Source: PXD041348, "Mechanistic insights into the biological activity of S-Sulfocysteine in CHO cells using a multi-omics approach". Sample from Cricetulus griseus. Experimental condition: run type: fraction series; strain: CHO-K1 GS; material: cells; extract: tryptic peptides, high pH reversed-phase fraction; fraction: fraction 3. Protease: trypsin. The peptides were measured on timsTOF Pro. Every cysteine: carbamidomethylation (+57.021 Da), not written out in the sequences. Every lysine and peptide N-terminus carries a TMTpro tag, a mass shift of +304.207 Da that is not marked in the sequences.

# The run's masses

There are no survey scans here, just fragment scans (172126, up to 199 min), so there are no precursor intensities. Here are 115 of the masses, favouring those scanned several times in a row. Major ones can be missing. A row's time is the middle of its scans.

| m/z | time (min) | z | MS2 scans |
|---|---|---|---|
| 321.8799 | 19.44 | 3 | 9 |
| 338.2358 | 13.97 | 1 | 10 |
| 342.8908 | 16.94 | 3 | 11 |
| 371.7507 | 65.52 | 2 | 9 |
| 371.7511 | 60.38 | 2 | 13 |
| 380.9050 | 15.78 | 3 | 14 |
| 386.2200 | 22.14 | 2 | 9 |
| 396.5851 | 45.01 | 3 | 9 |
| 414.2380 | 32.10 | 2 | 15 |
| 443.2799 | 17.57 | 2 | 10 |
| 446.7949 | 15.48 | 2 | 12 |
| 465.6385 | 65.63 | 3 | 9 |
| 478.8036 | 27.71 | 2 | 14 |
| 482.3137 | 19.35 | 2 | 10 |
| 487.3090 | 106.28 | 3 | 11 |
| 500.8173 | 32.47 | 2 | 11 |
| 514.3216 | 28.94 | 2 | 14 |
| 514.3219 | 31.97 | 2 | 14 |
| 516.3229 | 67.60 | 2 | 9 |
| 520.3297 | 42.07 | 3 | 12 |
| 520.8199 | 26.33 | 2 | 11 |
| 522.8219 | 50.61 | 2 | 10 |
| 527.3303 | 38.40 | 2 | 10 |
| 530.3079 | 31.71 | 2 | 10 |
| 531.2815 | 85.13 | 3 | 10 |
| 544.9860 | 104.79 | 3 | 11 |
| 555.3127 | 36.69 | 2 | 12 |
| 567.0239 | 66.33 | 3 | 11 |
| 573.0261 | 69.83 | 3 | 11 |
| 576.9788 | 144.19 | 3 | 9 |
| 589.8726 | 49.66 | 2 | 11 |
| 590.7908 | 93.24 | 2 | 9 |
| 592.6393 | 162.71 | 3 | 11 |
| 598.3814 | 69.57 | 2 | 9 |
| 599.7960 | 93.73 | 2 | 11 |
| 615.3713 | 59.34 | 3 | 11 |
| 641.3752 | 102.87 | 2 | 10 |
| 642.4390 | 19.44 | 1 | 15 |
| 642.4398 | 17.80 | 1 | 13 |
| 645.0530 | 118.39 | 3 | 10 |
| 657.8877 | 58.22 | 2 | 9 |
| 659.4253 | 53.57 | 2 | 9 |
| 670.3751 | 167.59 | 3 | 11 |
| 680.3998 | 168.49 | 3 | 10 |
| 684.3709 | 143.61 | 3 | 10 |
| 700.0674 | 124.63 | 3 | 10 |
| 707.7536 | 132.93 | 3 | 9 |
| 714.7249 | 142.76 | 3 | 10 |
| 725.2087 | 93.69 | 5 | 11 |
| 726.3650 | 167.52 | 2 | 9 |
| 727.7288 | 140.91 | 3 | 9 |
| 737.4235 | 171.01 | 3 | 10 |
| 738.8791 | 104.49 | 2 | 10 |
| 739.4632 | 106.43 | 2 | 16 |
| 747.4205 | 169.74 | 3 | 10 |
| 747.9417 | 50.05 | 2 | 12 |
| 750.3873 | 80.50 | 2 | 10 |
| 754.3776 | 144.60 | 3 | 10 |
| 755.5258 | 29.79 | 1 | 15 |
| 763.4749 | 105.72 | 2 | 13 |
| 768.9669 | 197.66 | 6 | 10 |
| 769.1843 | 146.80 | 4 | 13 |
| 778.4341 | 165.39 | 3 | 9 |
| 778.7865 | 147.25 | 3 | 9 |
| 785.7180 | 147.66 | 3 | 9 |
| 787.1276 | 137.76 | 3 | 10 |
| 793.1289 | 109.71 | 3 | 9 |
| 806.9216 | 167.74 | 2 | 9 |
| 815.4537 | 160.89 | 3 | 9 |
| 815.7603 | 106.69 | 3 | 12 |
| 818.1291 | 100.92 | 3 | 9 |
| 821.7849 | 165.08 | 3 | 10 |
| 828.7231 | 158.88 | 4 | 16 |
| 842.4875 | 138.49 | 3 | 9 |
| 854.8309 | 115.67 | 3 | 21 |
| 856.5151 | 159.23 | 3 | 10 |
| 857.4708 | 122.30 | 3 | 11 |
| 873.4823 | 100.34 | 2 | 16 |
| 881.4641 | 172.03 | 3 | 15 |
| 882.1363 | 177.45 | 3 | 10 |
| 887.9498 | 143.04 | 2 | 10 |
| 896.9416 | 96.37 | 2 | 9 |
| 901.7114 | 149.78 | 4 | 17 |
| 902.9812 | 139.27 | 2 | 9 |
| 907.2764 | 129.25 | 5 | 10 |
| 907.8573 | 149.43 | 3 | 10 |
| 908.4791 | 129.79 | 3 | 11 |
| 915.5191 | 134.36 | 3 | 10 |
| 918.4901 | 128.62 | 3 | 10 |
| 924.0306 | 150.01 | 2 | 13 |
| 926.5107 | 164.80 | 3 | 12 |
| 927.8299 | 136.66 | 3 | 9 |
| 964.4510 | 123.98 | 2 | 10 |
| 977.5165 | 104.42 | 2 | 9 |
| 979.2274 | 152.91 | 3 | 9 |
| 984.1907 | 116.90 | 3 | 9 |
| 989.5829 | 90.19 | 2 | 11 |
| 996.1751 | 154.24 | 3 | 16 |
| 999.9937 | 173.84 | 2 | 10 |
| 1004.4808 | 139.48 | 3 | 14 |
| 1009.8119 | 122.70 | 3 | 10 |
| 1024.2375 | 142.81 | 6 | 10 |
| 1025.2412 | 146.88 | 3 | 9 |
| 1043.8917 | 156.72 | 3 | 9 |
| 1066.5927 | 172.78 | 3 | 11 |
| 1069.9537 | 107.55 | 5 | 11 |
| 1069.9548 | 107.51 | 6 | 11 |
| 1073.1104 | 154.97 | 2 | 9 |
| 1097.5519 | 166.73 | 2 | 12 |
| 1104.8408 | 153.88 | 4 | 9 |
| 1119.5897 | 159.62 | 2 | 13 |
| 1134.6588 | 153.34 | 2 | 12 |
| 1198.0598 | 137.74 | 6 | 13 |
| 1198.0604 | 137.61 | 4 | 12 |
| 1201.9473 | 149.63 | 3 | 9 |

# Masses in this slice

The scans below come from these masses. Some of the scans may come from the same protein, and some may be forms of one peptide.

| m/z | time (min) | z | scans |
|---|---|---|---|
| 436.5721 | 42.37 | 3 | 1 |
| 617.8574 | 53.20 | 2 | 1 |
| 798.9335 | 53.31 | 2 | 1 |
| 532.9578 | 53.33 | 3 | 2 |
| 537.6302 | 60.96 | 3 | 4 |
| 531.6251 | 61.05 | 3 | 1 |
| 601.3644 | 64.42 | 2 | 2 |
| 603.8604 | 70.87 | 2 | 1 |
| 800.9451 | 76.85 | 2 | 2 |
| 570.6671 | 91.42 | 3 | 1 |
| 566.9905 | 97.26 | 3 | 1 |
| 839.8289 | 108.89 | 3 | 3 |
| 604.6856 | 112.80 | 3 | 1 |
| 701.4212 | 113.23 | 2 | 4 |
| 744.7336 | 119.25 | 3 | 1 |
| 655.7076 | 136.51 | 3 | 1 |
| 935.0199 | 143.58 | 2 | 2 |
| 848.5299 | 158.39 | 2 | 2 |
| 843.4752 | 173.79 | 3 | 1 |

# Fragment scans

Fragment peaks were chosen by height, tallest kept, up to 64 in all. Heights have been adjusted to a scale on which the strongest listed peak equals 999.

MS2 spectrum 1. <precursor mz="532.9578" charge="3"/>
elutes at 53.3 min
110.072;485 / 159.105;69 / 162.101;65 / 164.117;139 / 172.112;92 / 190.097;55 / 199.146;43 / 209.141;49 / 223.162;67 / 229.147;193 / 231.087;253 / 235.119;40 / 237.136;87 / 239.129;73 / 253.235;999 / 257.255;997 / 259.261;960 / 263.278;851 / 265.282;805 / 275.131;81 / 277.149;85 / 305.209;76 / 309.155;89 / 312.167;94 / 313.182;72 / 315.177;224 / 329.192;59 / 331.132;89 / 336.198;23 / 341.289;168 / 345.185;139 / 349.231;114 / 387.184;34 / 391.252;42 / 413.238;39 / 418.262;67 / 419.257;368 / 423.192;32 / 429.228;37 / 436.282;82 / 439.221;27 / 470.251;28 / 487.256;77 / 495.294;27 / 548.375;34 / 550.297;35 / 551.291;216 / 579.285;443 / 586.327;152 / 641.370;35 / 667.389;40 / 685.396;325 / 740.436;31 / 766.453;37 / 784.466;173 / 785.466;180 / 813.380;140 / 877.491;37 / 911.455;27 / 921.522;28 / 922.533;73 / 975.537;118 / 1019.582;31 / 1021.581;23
Ranked matches:
#1 NCPHVVVGTPGR	99%
Source protein: a variant or close relative of RNA helicase (Ddx39b, A0A9J7EX36)
Peak labels:
110.072 → H immonium
312.167 → y(3)-NH3
329.192 → y(3)
419.257 → b(1)
487.256 → y(5)
551.291 → a(2)
579.285 → b(2)
586.327 → y(6)
667.389 → y(7)-H2O
685.396 → y(7)
766.453 → y(8)-H2O
784.466 → y(8)
921.522 → y(9)

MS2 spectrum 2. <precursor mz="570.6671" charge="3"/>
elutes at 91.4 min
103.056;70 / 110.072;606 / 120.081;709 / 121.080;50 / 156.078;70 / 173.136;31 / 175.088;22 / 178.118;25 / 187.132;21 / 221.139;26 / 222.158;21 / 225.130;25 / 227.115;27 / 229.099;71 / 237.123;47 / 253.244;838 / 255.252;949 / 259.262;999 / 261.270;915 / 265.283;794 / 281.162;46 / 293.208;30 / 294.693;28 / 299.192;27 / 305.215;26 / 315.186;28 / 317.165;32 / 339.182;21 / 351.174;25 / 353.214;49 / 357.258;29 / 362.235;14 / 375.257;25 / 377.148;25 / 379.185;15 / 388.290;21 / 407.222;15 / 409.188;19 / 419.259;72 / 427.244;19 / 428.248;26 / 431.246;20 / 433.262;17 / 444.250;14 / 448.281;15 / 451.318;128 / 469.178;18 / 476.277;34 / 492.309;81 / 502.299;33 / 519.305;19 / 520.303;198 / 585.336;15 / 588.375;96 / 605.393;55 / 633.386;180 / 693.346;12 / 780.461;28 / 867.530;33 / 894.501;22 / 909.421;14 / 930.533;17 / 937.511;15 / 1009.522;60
Ranked matches:
#1 GGTLFGGDIHK	99%
Source protein: Lamina-associated polypeptide 2, isoforms beta/delta/epsilon/gamma (H671_1g3499, A0A061ILB0)
Peak labels:
110.072 → H immonium
120.081 → F immonium
294.693 → y(2)(2+)
305.215 → tag ion
362.235 → b(1)
419.259 → b(2)
428.248 → y(5)-H2O(2+)
431.246 → y(9)(3+)
451.318 → y(1)
492.309 → a(3)
502.299 → b(3)-H2O
520.303 → b(3)
588.375 → y(2)
605.393 → a(4)
633.386 → b(4)
780.461 → b(5)
894.501 → b(7)
930.533 → y(6)
1009.522 → b(8)

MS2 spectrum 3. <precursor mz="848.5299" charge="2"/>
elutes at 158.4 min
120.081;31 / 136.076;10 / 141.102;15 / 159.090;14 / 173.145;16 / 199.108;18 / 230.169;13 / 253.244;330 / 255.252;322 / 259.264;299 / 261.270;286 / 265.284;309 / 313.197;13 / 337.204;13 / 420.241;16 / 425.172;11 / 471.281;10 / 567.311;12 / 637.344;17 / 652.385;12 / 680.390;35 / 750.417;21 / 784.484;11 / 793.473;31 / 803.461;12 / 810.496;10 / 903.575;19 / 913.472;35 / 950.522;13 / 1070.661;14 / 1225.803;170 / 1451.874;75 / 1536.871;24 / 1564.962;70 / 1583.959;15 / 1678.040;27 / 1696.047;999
Ranked matches:
#1 DFLLKPELL	90%
Source protein: RNA helicase (Ddx39b, A0A9J7EX36)
Peak labels:
120.081 → F immonium
420.241 → b(1)
471.281 → y(4)
567.311 → b(2)
680.390 → b(3)
793.473 → b(4)
903.575 → y(5)
1451.874 → b(7)
1564.962 → b(8)
1696.047 → p

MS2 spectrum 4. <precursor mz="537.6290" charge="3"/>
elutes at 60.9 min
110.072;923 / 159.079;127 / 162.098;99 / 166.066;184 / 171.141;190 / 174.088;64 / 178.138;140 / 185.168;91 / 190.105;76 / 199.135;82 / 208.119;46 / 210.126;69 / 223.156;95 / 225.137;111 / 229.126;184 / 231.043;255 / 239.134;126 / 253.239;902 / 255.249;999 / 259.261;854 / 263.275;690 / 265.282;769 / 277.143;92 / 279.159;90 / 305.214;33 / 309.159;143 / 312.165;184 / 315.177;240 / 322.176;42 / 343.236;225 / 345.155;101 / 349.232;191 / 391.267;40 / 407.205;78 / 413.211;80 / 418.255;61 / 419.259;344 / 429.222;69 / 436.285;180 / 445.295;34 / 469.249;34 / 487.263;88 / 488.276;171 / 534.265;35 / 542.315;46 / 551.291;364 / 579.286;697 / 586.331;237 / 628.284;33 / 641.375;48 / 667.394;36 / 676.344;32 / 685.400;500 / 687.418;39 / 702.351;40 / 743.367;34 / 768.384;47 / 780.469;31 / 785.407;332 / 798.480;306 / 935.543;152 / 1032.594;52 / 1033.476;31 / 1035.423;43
Ranked matches:
#1 NCPHIVVGTPGR	99%
Source protein: RNA helicase (Ddx39b, A0A9J7EX36)
Peak labels:
110.072 → H immonium
305.214 → tag ion
312.165 → y(3)-NH3
391.267 → a(1)
407.205 → b(4)(2+)
413.211 → y(4)-NH3
419.259 → b(1)
469.249 → y(5)-H2O
487.263 → y(5)
551.291 → a(2)
579.286 → b(2)
586.331 → y(6)
667.394 → y(7)-H2O
676.344 → b(3)
685.400 → y(7)
780.469 → y(8)-H2O
798.480 → y(8)
935.543 → y(9)
1032.594 → y(10)

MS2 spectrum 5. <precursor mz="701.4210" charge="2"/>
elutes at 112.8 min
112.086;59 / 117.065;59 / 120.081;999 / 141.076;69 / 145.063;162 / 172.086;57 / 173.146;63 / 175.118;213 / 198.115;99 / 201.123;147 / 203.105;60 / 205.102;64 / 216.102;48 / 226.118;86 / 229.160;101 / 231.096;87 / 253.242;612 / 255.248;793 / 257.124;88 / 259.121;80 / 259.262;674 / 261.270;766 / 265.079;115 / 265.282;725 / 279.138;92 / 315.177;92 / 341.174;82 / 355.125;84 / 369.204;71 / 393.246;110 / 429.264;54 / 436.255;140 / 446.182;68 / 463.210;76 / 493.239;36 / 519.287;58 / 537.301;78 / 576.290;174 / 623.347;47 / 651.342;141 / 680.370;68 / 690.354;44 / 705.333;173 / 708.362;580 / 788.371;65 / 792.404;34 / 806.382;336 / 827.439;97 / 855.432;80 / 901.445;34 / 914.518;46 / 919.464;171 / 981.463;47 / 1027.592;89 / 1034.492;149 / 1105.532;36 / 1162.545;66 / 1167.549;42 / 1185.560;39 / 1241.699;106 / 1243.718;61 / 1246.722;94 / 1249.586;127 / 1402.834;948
Ranked matches:
#1 APQALEILSR	90%
Source protein: Lamina-associated polypeptide 2, isoforms beta/delta/epsilon/gamma (H671_1g3499, A0A061ILB0)
Peak labels:
112.086 → R-NH3 immonium
175.118 → y(1)
914.518 → b(6)
1027.592 → b(7)
Probable second peptide in the scan: MTNGFSGADLTEICQR/3 at m/z 702.01, with y(3) 463.210, b(2) 537.301, y(4) 576.290, b(3) 651.342, y(5) 705.333, b(4) 708.362, y(6) 806.382, b(5) 855.432, y(7) 919.464, y(8) 1034.492, y(9) 1105.532, y(10) 1162.545, b(9) 1185.560, y(11) 1249.586

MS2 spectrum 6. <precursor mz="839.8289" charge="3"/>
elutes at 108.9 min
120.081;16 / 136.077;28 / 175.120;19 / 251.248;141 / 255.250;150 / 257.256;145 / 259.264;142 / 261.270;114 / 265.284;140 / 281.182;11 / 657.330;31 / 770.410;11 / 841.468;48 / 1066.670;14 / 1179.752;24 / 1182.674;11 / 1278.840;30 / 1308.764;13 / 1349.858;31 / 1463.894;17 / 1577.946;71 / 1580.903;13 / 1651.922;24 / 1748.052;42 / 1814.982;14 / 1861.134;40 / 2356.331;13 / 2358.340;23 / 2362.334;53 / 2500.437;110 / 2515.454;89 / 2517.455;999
Ranked matches:
#1 LKSELVANNVALPAGEQR	90%
Source protein: Lamina-associated polypeptide 2, isoforms beta/delta/epsilon/gamma (H671_1g3499, A0A061ILB0)
Peak labels:
175.120 → y(1)
657.330 → y(6)
770.410 → y(7)
1066.670 → b(4)
1179.752 → b(5)
1278.840 → b(6)
1349.858 → b(7)
1463.894 → b(8)
1577.946 → b(9)
1748.052 → b(11)
1861.134 → b(12)
2517.455 → p

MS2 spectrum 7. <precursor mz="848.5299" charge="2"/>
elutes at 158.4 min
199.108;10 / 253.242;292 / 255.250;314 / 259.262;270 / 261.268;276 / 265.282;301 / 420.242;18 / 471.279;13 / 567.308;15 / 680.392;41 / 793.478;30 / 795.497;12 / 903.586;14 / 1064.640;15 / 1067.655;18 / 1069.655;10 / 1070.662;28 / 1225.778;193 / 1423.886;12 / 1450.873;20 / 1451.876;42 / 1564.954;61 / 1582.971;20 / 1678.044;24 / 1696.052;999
The same precursor as scan 3 and at about the same time. Recurring here: scan 3's b(1), b(2), b(3), b(4), b(7), b(8), y(4) and y(5).
Ranked matches:
#1 DFLLKPELL	90%
Source protein: RNA helicase (Ddx39b, A0A9J7EX36)
Peak labels:
420.242 → b(1)
471.279 → y(4)
567.308 → b(2)
680.392 → b(3)
793.478 → b(4)
903.586 → y(5)
1225.778 → b(5)
1423.886 → a(7)
1451.876 → b(7)
1564.954 → b(8)
1696.052 → p

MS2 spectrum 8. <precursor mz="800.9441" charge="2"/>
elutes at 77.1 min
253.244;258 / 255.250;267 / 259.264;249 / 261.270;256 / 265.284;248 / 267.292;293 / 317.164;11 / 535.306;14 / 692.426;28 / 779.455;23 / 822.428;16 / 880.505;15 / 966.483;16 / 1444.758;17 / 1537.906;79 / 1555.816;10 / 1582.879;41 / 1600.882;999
Ranked matches:
#1 TEWTSGPSK	90%
Source protein: Lamina-associated polypeptide 2, isoforms beta/delta/epsilon/gamma (H671_1g3499, A0A061ILB0)
Peak labels:
535.306 → b(2)
692.426 → y(4)
779.455 → y(5)
822.428 → b(4)
880.505 → y(6)
966.483 → b(6)
1600.882 → p

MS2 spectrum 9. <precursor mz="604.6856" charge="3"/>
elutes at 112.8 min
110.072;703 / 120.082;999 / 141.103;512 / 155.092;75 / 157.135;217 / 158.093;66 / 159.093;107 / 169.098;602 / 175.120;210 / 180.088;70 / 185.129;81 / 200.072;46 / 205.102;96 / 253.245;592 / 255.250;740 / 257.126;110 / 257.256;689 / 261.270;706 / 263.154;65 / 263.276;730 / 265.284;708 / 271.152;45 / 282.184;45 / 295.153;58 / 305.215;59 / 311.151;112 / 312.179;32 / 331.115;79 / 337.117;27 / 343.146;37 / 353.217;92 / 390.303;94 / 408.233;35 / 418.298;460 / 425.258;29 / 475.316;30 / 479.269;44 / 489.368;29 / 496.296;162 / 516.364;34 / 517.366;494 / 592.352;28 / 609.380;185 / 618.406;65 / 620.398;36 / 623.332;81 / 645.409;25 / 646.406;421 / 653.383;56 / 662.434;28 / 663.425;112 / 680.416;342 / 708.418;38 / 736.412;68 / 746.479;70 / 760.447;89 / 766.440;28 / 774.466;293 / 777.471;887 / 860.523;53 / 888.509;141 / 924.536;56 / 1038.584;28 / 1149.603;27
Ranked matches:
#1 LVEQNFPAIAIHR	99%
Source protein: RNA helicase (Ddx39b, A0A9J7EX36)
Peak labels:
110.072 → H immonium
120.082 → F immonium
141.103 → internal PA-CO
157.135 → internal AI-CO
158.093 → y(1)-NH3
169.098 → internal PA
175.120 → y(1)
185.129 → internal AI
295.153 → y(2)-NH3
305.215 → tag ion
312.179 → y(2)
353.217 → internal PAIA
390.303 → a(1)
408.233 → y(3)-NH3
418.298 → b(1)
425.258 → y(3)
479.269 → y(4)-NH3
489.368 → a(2)
496.296 → y(4)
517.366 → b(2)
592.352 → y(5)-NH3
609.380 → y(5)
618.406 → a(3)
646.406 → b(3)
680.416 → y(6)
760.447 → y(7)-NH3
774.466 → b(4)
777.471 → y(7)
888.509 → b(5)
924.536 → y(8)
1038.584 → y(9)
1149.603 → y(10)-NH3

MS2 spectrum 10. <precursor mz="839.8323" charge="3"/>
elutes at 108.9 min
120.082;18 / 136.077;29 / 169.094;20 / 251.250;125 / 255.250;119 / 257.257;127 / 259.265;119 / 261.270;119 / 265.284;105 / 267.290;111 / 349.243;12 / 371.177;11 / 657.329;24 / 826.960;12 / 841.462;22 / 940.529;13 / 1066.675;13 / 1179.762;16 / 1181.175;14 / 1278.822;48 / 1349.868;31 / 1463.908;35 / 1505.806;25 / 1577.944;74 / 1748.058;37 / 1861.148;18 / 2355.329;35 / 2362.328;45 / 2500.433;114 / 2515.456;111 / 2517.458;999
The same precursor as scan 6 and at about the same time. The peaks in common include that scan's b(5), b(6), b(7), b(8), b(9), b(11), b(12) and y(6).
Ranked matches:
#1 LKSELVANNVALPAGEQR	90%
Source protein: Lamina-associated polypeptide 2, isoforms beta/delta/epsilon/gamma (H671_1g3499, A0A061ILB0)
Peak labels:
657.329 → y(6)
841.462 → y(8)
940.529 → y(9)
1066.675 → b(4)
1179.762 → b(5)
1278.822 → b(6)
1349.868 → b(7)
1463.908 → b(8)
1577.944 → b(9)
1748.058 → b(11)
1861.148 → b(12)
2517.458 → p

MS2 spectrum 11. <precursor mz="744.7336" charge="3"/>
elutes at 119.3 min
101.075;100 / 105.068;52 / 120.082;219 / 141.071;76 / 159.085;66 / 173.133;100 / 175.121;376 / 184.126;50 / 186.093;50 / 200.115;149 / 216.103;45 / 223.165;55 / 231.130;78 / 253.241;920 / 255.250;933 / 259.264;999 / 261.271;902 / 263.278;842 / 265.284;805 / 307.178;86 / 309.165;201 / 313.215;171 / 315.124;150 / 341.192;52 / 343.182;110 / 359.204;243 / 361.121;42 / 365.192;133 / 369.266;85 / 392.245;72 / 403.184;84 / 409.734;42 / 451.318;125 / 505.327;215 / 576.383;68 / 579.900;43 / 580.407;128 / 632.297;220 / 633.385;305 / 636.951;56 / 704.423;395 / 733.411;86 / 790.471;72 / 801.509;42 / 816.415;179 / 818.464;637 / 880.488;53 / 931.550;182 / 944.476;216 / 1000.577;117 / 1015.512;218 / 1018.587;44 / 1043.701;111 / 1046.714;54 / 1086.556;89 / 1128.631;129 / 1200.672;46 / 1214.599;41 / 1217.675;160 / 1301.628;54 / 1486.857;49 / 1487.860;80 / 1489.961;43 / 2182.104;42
Ranked matches:
#1 SLQANISQAAQAISADPSR	99%
Source protein: Lamina-associated polypeptide 2, isoforms beta/delta/epsilon/gamma (H671_1g3499, A0A061ILB0)
Peak labels:
175.121 → y(1)
341.192 → y(3)-H2O
359.204 → y(3)
392.245 → b(1)
505.327 → b(2)
632.297 → y(6)
633.385 → b(3)
704.423 → b(4)
790.471 → a(5)
816.415 → y(8)
818.464 → b(5)
931.550 → b(6)
944.476 → y(9)
1000.577 → b(7)-H2O
1015.512 → y(10)
1018.587 → b(7)
1086.556 → y(11)
1128.631 → b(8)-H2O
1214.599 → y(12)
1217.675 → b(9)
1301.628 → y(13)

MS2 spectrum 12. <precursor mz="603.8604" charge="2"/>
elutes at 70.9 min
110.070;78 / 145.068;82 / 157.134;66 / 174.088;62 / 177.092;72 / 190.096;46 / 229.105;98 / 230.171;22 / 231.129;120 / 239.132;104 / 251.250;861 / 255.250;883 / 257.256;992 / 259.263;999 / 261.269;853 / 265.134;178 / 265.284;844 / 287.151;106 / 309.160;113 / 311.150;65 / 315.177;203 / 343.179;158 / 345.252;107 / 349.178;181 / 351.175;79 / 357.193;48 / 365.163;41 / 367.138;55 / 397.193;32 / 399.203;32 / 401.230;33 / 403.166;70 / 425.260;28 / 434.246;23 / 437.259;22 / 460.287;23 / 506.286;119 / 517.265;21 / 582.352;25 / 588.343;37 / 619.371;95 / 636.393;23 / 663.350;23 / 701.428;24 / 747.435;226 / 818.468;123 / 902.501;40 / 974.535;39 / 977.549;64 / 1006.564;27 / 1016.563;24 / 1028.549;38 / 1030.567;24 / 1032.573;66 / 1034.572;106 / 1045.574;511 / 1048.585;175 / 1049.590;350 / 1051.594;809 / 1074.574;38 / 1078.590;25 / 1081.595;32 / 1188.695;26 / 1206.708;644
Ranked matches:
#1 GGSLQALTR	90%
Source protein: Lamina-associated polypeptide 2, isoforms beta/delta/epsilon/gamma (H671_1g3499, A0A061ILB0)
Peak labels:
460.287 → y(4)
506.286 → b(3)
588.343 → y(5)
619.371 → b(4)
701.428 → y(6)
747.435 → b(5)
818.468 → b(6)
1206.708 → p

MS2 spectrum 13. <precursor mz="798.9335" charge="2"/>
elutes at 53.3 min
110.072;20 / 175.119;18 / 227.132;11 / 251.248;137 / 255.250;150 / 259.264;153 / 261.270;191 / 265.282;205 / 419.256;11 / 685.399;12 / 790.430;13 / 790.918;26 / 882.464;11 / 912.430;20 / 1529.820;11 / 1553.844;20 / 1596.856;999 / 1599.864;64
Ranked matches:
#1 NCPHVVVGTPGR	90%
Source protein: a variant or close relative of RNA helicase (Ddx39b, A0A9J7EX36)
Peak labels:
110.072 → H immonium
175.119 → y(1)
419.256 → b(1)
685.399 → y(7)
790.430 → p-NH3(2+)
1596.856 → p

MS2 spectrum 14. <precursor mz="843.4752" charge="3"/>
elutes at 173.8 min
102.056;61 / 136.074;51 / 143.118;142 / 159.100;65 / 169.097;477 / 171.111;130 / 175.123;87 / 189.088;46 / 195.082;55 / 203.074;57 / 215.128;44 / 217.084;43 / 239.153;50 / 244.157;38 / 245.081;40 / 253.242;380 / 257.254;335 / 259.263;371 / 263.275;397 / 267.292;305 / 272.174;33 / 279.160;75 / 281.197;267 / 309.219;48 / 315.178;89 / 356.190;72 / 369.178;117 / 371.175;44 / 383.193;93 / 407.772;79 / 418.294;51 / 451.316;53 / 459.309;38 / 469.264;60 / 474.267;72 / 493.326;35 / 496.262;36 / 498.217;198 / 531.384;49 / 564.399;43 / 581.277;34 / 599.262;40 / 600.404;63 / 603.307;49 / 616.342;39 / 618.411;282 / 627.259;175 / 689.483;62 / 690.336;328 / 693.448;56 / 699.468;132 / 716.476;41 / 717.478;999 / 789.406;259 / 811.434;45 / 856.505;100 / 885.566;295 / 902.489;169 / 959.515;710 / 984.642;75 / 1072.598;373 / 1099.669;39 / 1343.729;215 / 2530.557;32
Ranked matches:
#1 ILSVPAVDDEILGLVSETTPR	99%
Source protein: Lamina-associated polypeptide 2, isoforms beta/delta/epsilon/gamma (H671_1g3499, A0A061ILB0)
Peak labels:
102.056 → E immonium
143.118 → internal AV-CO
169.097 → internal PA
171.111 → internal AV
272.174 → y(2)
356.190 → y(3)-NH3
383.193 → internal PAVD
418.294 → b(1)
474.267 → y(4)
498.217 → internal PAVDD
531.384 → b(2)
600.404 → b(3)-H2O
603.307 → y(5)
618.411 → b(3)
627.259 → internal PAVDDE
689.483 → a(4)
690.336 → y(6)
699.468 → b(4)-H2O
717.478 → b(4)
789.406 → y(7)
885.566 → b(6)
902.489 → y(8)
959.515 → y(9)
984.642 → b(7)
1072.598 → y(10)
1099.669 → b(8)
1343.729 → b(10)

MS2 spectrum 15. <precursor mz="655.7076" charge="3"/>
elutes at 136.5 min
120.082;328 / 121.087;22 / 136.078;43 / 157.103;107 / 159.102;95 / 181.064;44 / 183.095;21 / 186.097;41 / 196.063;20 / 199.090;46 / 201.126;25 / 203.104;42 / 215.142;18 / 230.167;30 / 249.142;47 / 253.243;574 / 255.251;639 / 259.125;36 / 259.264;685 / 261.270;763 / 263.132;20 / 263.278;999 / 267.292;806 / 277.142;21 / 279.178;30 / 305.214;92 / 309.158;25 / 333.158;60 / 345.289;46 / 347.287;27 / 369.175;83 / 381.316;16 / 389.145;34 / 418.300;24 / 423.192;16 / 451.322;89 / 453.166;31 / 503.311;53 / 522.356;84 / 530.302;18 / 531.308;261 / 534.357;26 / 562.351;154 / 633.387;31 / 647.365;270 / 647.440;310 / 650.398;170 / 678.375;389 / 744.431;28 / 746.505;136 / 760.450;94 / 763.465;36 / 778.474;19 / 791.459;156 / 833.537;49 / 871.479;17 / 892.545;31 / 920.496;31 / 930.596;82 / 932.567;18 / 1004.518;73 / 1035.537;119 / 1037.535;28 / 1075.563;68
Ranked matches:
#1 PEFLEDPSVLT[-18.0106]K	90%
Source protein: Lamina-associated polypeptide 2, isoforms beta/delta/epsilon/gamma (H671_1g3499, A0A061ILB0)
Peak labels:
120.082 → F immonium
121.087 → F immonium M+1
305.214 → tag ion
451.322 → y(1)
503.311 → a(2)
531.308 → b(2)
534.357 → y(2)
647.440 → y(3)
678.375 → b(3)
746.505 → y(4)
763.465 → a(4)
791.459 → b(4)
833.537 → y(5)
920.496 → b(5)
930.596 → y(6)
1035.537 → b(6)

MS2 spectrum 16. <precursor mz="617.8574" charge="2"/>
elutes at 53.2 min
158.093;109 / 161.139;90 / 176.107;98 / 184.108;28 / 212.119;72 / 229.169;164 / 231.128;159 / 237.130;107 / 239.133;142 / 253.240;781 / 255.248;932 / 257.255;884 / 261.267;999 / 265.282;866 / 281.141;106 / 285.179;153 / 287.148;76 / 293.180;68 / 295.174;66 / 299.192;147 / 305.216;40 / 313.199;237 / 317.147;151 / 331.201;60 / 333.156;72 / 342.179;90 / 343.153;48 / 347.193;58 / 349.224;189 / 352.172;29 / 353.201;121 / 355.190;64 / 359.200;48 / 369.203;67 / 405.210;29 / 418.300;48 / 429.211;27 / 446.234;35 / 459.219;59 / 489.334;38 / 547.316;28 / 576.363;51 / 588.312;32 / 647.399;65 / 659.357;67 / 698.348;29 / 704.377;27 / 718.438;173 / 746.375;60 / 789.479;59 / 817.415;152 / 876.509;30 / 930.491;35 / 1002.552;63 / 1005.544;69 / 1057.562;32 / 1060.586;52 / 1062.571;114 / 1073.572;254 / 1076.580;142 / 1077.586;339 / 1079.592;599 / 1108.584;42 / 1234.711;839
Ranked matches:
#1 LASAAASPSR	90%
Source protein: Lamina-associated polypeptide 2, isoforms beta/delta/epsilon/gamma (H671_1g3499, A0A061ILB0)
Peak labels:
158.093 → y(1)-NH3
305.216 → tag ion
342.179 → y(3)-NH3
359.200 → y(3)
418.300 → b(1)
429.211 → y(4)-NH3
446.234 → y(4)
489.334 → b(2)
576.363 → b(3)
588.312 → y(6)
647.399 → b(4)
659.357 → y(7)
718.438 → b(5)
746.375 → y(8)
789.479 → b(6)
817.415 → y(9)
876.509 → b(7)
1060.586 → b(9)
1234.711 → p

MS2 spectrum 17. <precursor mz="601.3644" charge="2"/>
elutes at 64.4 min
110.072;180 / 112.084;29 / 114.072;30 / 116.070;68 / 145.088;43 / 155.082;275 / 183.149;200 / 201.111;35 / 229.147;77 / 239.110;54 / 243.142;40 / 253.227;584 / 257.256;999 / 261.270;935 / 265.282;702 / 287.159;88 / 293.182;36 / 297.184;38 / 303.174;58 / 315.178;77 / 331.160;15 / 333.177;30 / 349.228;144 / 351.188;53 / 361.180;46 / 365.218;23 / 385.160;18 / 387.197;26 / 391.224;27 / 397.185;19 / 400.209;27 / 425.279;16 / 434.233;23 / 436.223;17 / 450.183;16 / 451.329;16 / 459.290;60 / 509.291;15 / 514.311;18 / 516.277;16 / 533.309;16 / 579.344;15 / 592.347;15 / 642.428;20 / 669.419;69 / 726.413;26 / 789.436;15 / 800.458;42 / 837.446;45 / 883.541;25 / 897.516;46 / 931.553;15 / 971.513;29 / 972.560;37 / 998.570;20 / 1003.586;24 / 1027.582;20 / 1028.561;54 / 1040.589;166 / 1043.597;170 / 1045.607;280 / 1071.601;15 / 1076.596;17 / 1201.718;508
Ranked matches:
#1 PGPIVGTTR	70%
Source protein: Lamina-associated polypeptide 2, isoforms beta/delta/epsilon/gamma (H671_1g3499, A0A061ILB0), if the peptide is right
Peak labels:
315.178 → y(6)-NH3(2+)
434.233 → y(4)
459.290 → b(2)
516.277 → y(5)-NH3
533.309 → y(5)
592.347 → p-H2O(2+)
669.419 → b(4)
726.413 → y(7)-NH3
800.458 → y(8)
1201.718 → p

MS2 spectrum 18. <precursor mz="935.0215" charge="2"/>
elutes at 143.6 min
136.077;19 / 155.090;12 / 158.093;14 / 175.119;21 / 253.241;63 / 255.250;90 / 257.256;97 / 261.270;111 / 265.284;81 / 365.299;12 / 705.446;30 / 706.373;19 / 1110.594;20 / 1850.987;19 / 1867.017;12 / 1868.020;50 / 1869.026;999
Ranked matches:
#1 SSILPITEFSDISR	60%
Source protein: Lamina-associated polypeptide 2, isoforms beta/delta/epsilon/gamma (H671_1g3499, A0A061ILB0), if the peptide is right
Peak labels:
158.093 → y(1)-NH3
175.119 → y(1)
705.446 → b(4)
1869.026 → p

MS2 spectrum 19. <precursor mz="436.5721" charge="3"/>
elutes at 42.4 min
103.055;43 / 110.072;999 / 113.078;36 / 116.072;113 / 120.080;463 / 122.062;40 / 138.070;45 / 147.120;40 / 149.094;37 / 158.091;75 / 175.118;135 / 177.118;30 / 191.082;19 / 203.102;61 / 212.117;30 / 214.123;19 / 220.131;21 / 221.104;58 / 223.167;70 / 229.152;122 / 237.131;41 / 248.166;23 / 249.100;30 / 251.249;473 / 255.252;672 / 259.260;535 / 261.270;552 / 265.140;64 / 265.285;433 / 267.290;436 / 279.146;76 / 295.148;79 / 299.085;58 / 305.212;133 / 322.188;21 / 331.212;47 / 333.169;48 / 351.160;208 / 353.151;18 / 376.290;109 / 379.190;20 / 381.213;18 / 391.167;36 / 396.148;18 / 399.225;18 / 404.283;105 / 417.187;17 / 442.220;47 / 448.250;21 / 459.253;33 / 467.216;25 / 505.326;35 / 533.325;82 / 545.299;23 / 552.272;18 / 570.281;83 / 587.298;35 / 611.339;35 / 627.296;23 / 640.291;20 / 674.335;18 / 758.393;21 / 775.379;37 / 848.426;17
Ranked matches:
#1 VETSQHFR	99%
Source protein: Lamina-associated polypeptide 2, isoforms beta/delta/epsilon/gamma (H671_1g3499, A0A061ILB0)
Peak labels:
110.072 → H immonium
120.080 → F immonium
158.091 → y(1)-NH3
175.118 → y(1)
305.212 → tag ion
322.188 → y(2)
376.290 → a(1)
379.190 → y(6)-H2O(2+)
404.283 → b(1)
442.220 → y(3)-NH3
459.253 → y(3)
505.326 → a(2)
533.325 → b(2)
570.281 → y(4)-NH3
587.298 → y(4)
674.335 → y(5)
775.379 → y(6)

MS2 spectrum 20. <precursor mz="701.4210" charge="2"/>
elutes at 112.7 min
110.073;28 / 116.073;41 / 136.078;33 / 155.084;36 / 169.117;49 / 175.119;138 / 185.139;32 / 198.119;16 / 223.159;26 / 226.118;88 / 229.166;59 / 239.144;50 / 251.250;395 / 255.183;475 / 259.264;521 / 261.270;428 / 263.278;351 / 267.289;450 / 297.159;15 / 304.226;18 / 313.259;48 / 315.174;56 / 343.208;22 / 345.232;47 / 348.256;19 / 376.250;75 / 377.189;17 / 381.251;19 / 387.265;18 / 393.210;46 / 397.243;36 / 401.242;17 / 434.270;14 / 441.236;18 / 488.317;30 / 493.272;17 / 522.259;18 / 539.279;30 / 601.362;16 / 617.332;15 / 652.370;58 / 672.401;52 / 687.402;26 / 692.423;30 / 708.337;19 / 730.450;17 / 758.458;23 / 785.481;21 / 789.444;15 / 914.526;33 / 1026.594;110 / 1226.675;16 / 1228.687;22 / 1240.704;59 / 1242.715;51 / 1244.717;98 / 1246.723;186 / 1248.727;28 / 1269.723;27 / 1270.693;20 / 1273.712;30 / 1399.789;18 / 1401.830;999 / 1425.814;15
Ranked matches:
#1 APQALEILSR	90%
Source protein: Lamina-associated polypeptide 2, isoforms beta/delta/epsilon/gamma (H671_1g3499, A0A061ILB0)
Peak labels:
175.119 → y(1)
348.256 → a(1)
376.250 → b(1)
401.242 → y(7)(2+)
488.317 → y(4)
601.362 → b(3)
672.401 → b(4)
692.423 → p-H2O(2+)
730.450 → y(6)
785.481 → b(5)
914.526 → b(6)
1026.594 → y(9)
1401.830 → p

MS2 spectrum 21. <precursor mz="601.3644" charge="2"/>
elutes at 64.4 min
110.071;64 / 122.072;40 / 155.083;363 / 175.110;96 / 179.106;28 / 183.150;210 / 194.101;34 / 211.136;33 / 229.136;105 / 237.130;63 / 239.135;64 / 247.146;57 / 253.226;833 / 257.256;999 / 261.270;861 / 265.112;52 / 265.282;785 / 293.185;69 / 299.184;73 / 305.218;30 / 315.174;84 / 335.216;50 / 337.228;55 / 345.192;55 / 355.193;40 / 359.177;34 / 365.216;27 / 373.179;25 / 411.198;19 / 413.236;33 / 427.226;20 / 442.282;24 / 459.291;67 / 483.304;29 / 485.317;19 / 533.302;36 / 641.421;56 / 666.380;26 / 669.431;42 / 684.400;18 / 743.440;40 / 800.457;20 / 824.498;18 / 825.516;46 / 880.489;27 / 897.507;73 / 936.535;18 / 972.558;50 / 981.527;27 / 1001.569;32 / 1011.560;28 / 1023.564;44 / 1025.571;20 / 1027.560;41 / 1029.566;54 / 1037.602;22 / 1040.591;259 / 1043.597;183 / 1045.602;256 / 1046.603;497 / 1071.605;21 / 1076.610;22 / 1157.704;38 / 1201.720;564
Ranked matches:
#1 PGPIVGTTR	60%
Source protein: Lamina-associated polypeptide 2, isoforms beta/delta/epsilon/gamma (H671_1g3499, A0A061ILB0), if the peptide is right
Peak labels:
459.291 → b(2)
533.302 → y(5)
669.431 → b(4)
743.440 → y(7)
800.457 → y(8)
825.516 → b(6)
1201.720 → p

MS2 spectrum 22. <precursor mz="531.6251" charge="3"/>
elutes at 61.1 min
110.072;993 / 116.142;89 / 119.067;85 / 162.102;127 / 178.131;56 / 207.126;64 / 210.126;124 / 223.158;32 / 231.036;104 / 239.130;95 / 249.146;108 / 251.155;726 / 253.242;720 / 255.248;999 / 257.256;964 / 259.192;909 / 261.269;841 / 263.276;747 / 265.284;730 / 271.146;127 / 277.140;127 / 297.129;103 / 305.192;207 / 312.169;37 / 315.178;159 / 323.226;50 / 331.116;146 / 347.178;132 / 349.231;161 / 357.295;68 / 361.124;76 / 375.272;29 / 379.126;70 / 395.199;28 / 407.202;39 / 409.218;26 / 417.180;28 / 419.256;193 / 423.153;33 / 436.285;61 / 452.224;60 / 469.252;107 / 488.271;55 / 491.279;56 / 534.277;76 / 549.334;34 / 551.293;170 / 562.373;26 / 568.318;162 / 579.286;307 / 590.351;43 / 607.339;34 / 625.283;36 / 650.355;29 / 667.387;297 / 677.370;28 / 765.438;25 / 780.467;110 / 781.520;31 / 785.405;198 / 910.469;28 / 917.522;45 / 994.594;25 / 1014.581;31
Relative to scan 4, the neutral mass is about 18.01 Da lighter. The peaks in common include that scan's b(1), b(2) and b(4)(2+). Moved by the same mass: that scan's y(5) to 469.252, y(6) to 568.318, y(7) to 667.387, y(8) to 780.467, y(9) to 917.522.
Ranked matches:
#1 NCPHIVVGT[-18.0106]PGR	75%
Source protein: RNA helicase (Ddx39b, A0A9J7EX36), if the peptide is right
Peak labels:
110.072 → H immonium
312.169 → y(3)-NH3
395.199 → y(4)-NH3
407.202 → b(4)(2+)
419.256 → b(1)
452.224 → y(5)-NH3
469.252 → y(5)
551.293 → a(2)
568.318 → y(6)
579.286 → b(2)
650.355 → y(7)-NH3
667.387 → y(7)
780.467 → y(8)
917.522 → y(9)
1014.581 → y(10)

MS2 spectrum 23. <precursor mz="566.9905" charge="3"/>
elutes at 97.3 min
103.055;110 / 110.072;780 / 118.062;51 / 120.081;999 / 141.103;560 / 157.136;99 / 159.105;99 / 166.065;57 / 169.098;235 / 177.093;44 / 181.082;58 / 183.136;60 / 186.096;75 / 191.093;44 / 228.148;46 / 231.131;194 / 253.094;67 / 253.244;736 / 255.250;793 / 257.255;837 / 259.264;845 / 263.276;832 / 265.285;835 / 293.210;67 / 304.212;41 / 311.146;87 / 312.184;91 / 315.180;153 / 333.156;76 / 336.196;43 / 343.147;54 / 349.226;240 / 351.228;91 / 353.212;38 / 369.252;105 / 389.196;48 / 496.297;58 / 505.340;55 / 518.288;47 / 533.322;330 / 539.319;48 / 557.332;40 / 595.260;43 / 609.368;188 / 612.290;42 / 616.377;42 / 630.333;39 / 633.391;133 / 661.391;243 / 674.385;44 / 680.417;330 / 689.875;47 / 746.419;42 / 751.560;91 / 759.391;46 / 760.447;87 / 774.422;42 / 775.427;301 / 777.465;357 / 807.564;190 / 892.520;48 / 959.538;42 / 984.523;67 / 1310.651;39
Against scan 9, this peptide measures about 113.09 Da lighter. Recurring here: that scan's y(2), y(4), y(6) and y(7). Moved by the same mass: that scan's b(3) to 533.322 (b(2) here), b(4) to 661.391 (b(3) here), b(5) to 775.427 (b(4) here).
Ranked matches:
#1 VEQNFPAIAIHR	99%
Source protein: RNA helicase (Ddx39b, A0A9J7EX36)
Peak labels:
110.072 → H immonium
120.081 → F immonium
312.184 → y(2)
496.297 → y(4)
505.340 → a(2)
533.322 → b(2)
633.391 → a(3)
661.391 → b(3)
680.417 → y(6)
760.447 → y(7)-NH3
775.427 → b(4)
777.465 → y(7)

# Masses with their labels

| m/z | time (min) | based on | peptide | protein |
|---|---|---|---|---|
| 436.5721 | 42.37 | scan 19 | VETSQHFR | Lamina-associated polypeptide 2, isoforms beta/delta/epsilon/gamma (A0A061ILB0) |
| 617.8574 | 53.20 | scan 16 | LASAAASPSR | Lamina-associated polypeptide 2, isoforms beta/delta/epsilon/gamma (A0A061ILB0) |
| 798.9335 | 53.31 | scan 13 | NCPHVVVGTPGR | a variant or close relative of Ddx39b |
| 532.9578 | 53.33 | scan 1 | NCPHVVVGTPGR | a variant or close relative of Ddx39b |
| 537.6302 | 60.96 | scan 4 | NCPHIVVGTPGR | Ddx39b |
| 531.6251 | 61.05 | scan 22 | NCPHIVVGT[-18.0106]PGR (uncertain) | Ddx39b, if the peptide is right |
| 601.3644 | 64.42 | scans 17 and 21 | PGPIVGTTR (uncertain) | Lamina-associated polypeptide 2, isoforms beta/delta/epsilon/gamma (A0A061ILB0), if the peptide is right |
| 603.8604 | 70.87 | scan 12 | GGSLQALTR | Lamina-associated polypeptide 2, isoforms beta/delta/epsilon/gamma (A0A061ILB0) |
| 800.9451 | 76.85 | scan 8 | TEWTSGPSK | Lamina-associated polypeptide 2, isoforms beta/delta/epsilon/gamma (A0A061ILB0) |
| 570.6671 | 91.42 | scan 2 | GGTLFGGDIHK | Lamina-associated polypeptide 2, isoforms beta/delta/epsilon/gamma (A0A061ILB0) |
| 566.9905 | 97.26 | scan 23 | VEQNFPAIAIHR | Ddx39b |
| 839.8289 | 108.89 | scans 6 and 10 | LKSELVANNVALPAGEQR | Lamina-associated polypeptide 2, isoforms beta/delta/epsilon/gamma (A0A061ILB0) |
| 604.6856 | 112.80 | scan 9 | LVEQNFPAIAIHR | Ddx39b |
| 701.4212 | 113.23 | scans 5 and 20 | APQALEILSR | Lamina-associated polypeptide 2, isoforms beta/delta/epsilon/gamma (A0A061ILB0) |
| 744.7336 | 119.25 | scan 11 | SLQANISQAAQAISADPSR | Lamina-associated polypeptide 2, isoforms beta/delta/epsilon/gamma (A0A061ILB0) |
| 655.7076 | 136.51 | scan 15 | PEFLEDPSVLT[-18.0106]K | Lamina-associated polypeptide 2, isoforms beta/delta/epsilon/gamma (A0A061ILB0) |
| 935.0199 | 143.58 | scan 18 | SSILPITEFSDISR (uncertain) | Lamina-associated polypeptide 2, isoforms beta/delta/epsilon/gamma (A0A061ILB0), if the peptide is right |
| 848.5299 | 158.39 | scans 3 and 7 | DFLLKPELL | Ddx39b |
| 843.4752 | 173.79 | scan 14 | ILSVPAVDDEILGLVSETTPR | Lamina-associated polypeptide 2, isoforms beta/delta/epsilon/gamma (A0A061ILB0) |

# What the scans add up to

- Scans 1, 3, 4, 7, 9, 13 and 23: 5 peptides of RNA helicase (Ddx39b, A0A9J7EX36) or of its close relatives. Scan 22 may belong here too.
- Scans 2, 5, 6, 8, 10, 11, 12, 14, 15, 16, 19 and 20: 10 peptides of Lamina-associated polypeptide 2, isoforms beta/delta/epsilon/gamma (H671_1g3499, A0A061ILB0). These scans cover residues 2-13, 16-33, 302-311, 528-548, 590-618, 673-683, 743-760 and 774-781 of its 965 residues. Scans 17, 18 and 21 may belong here too.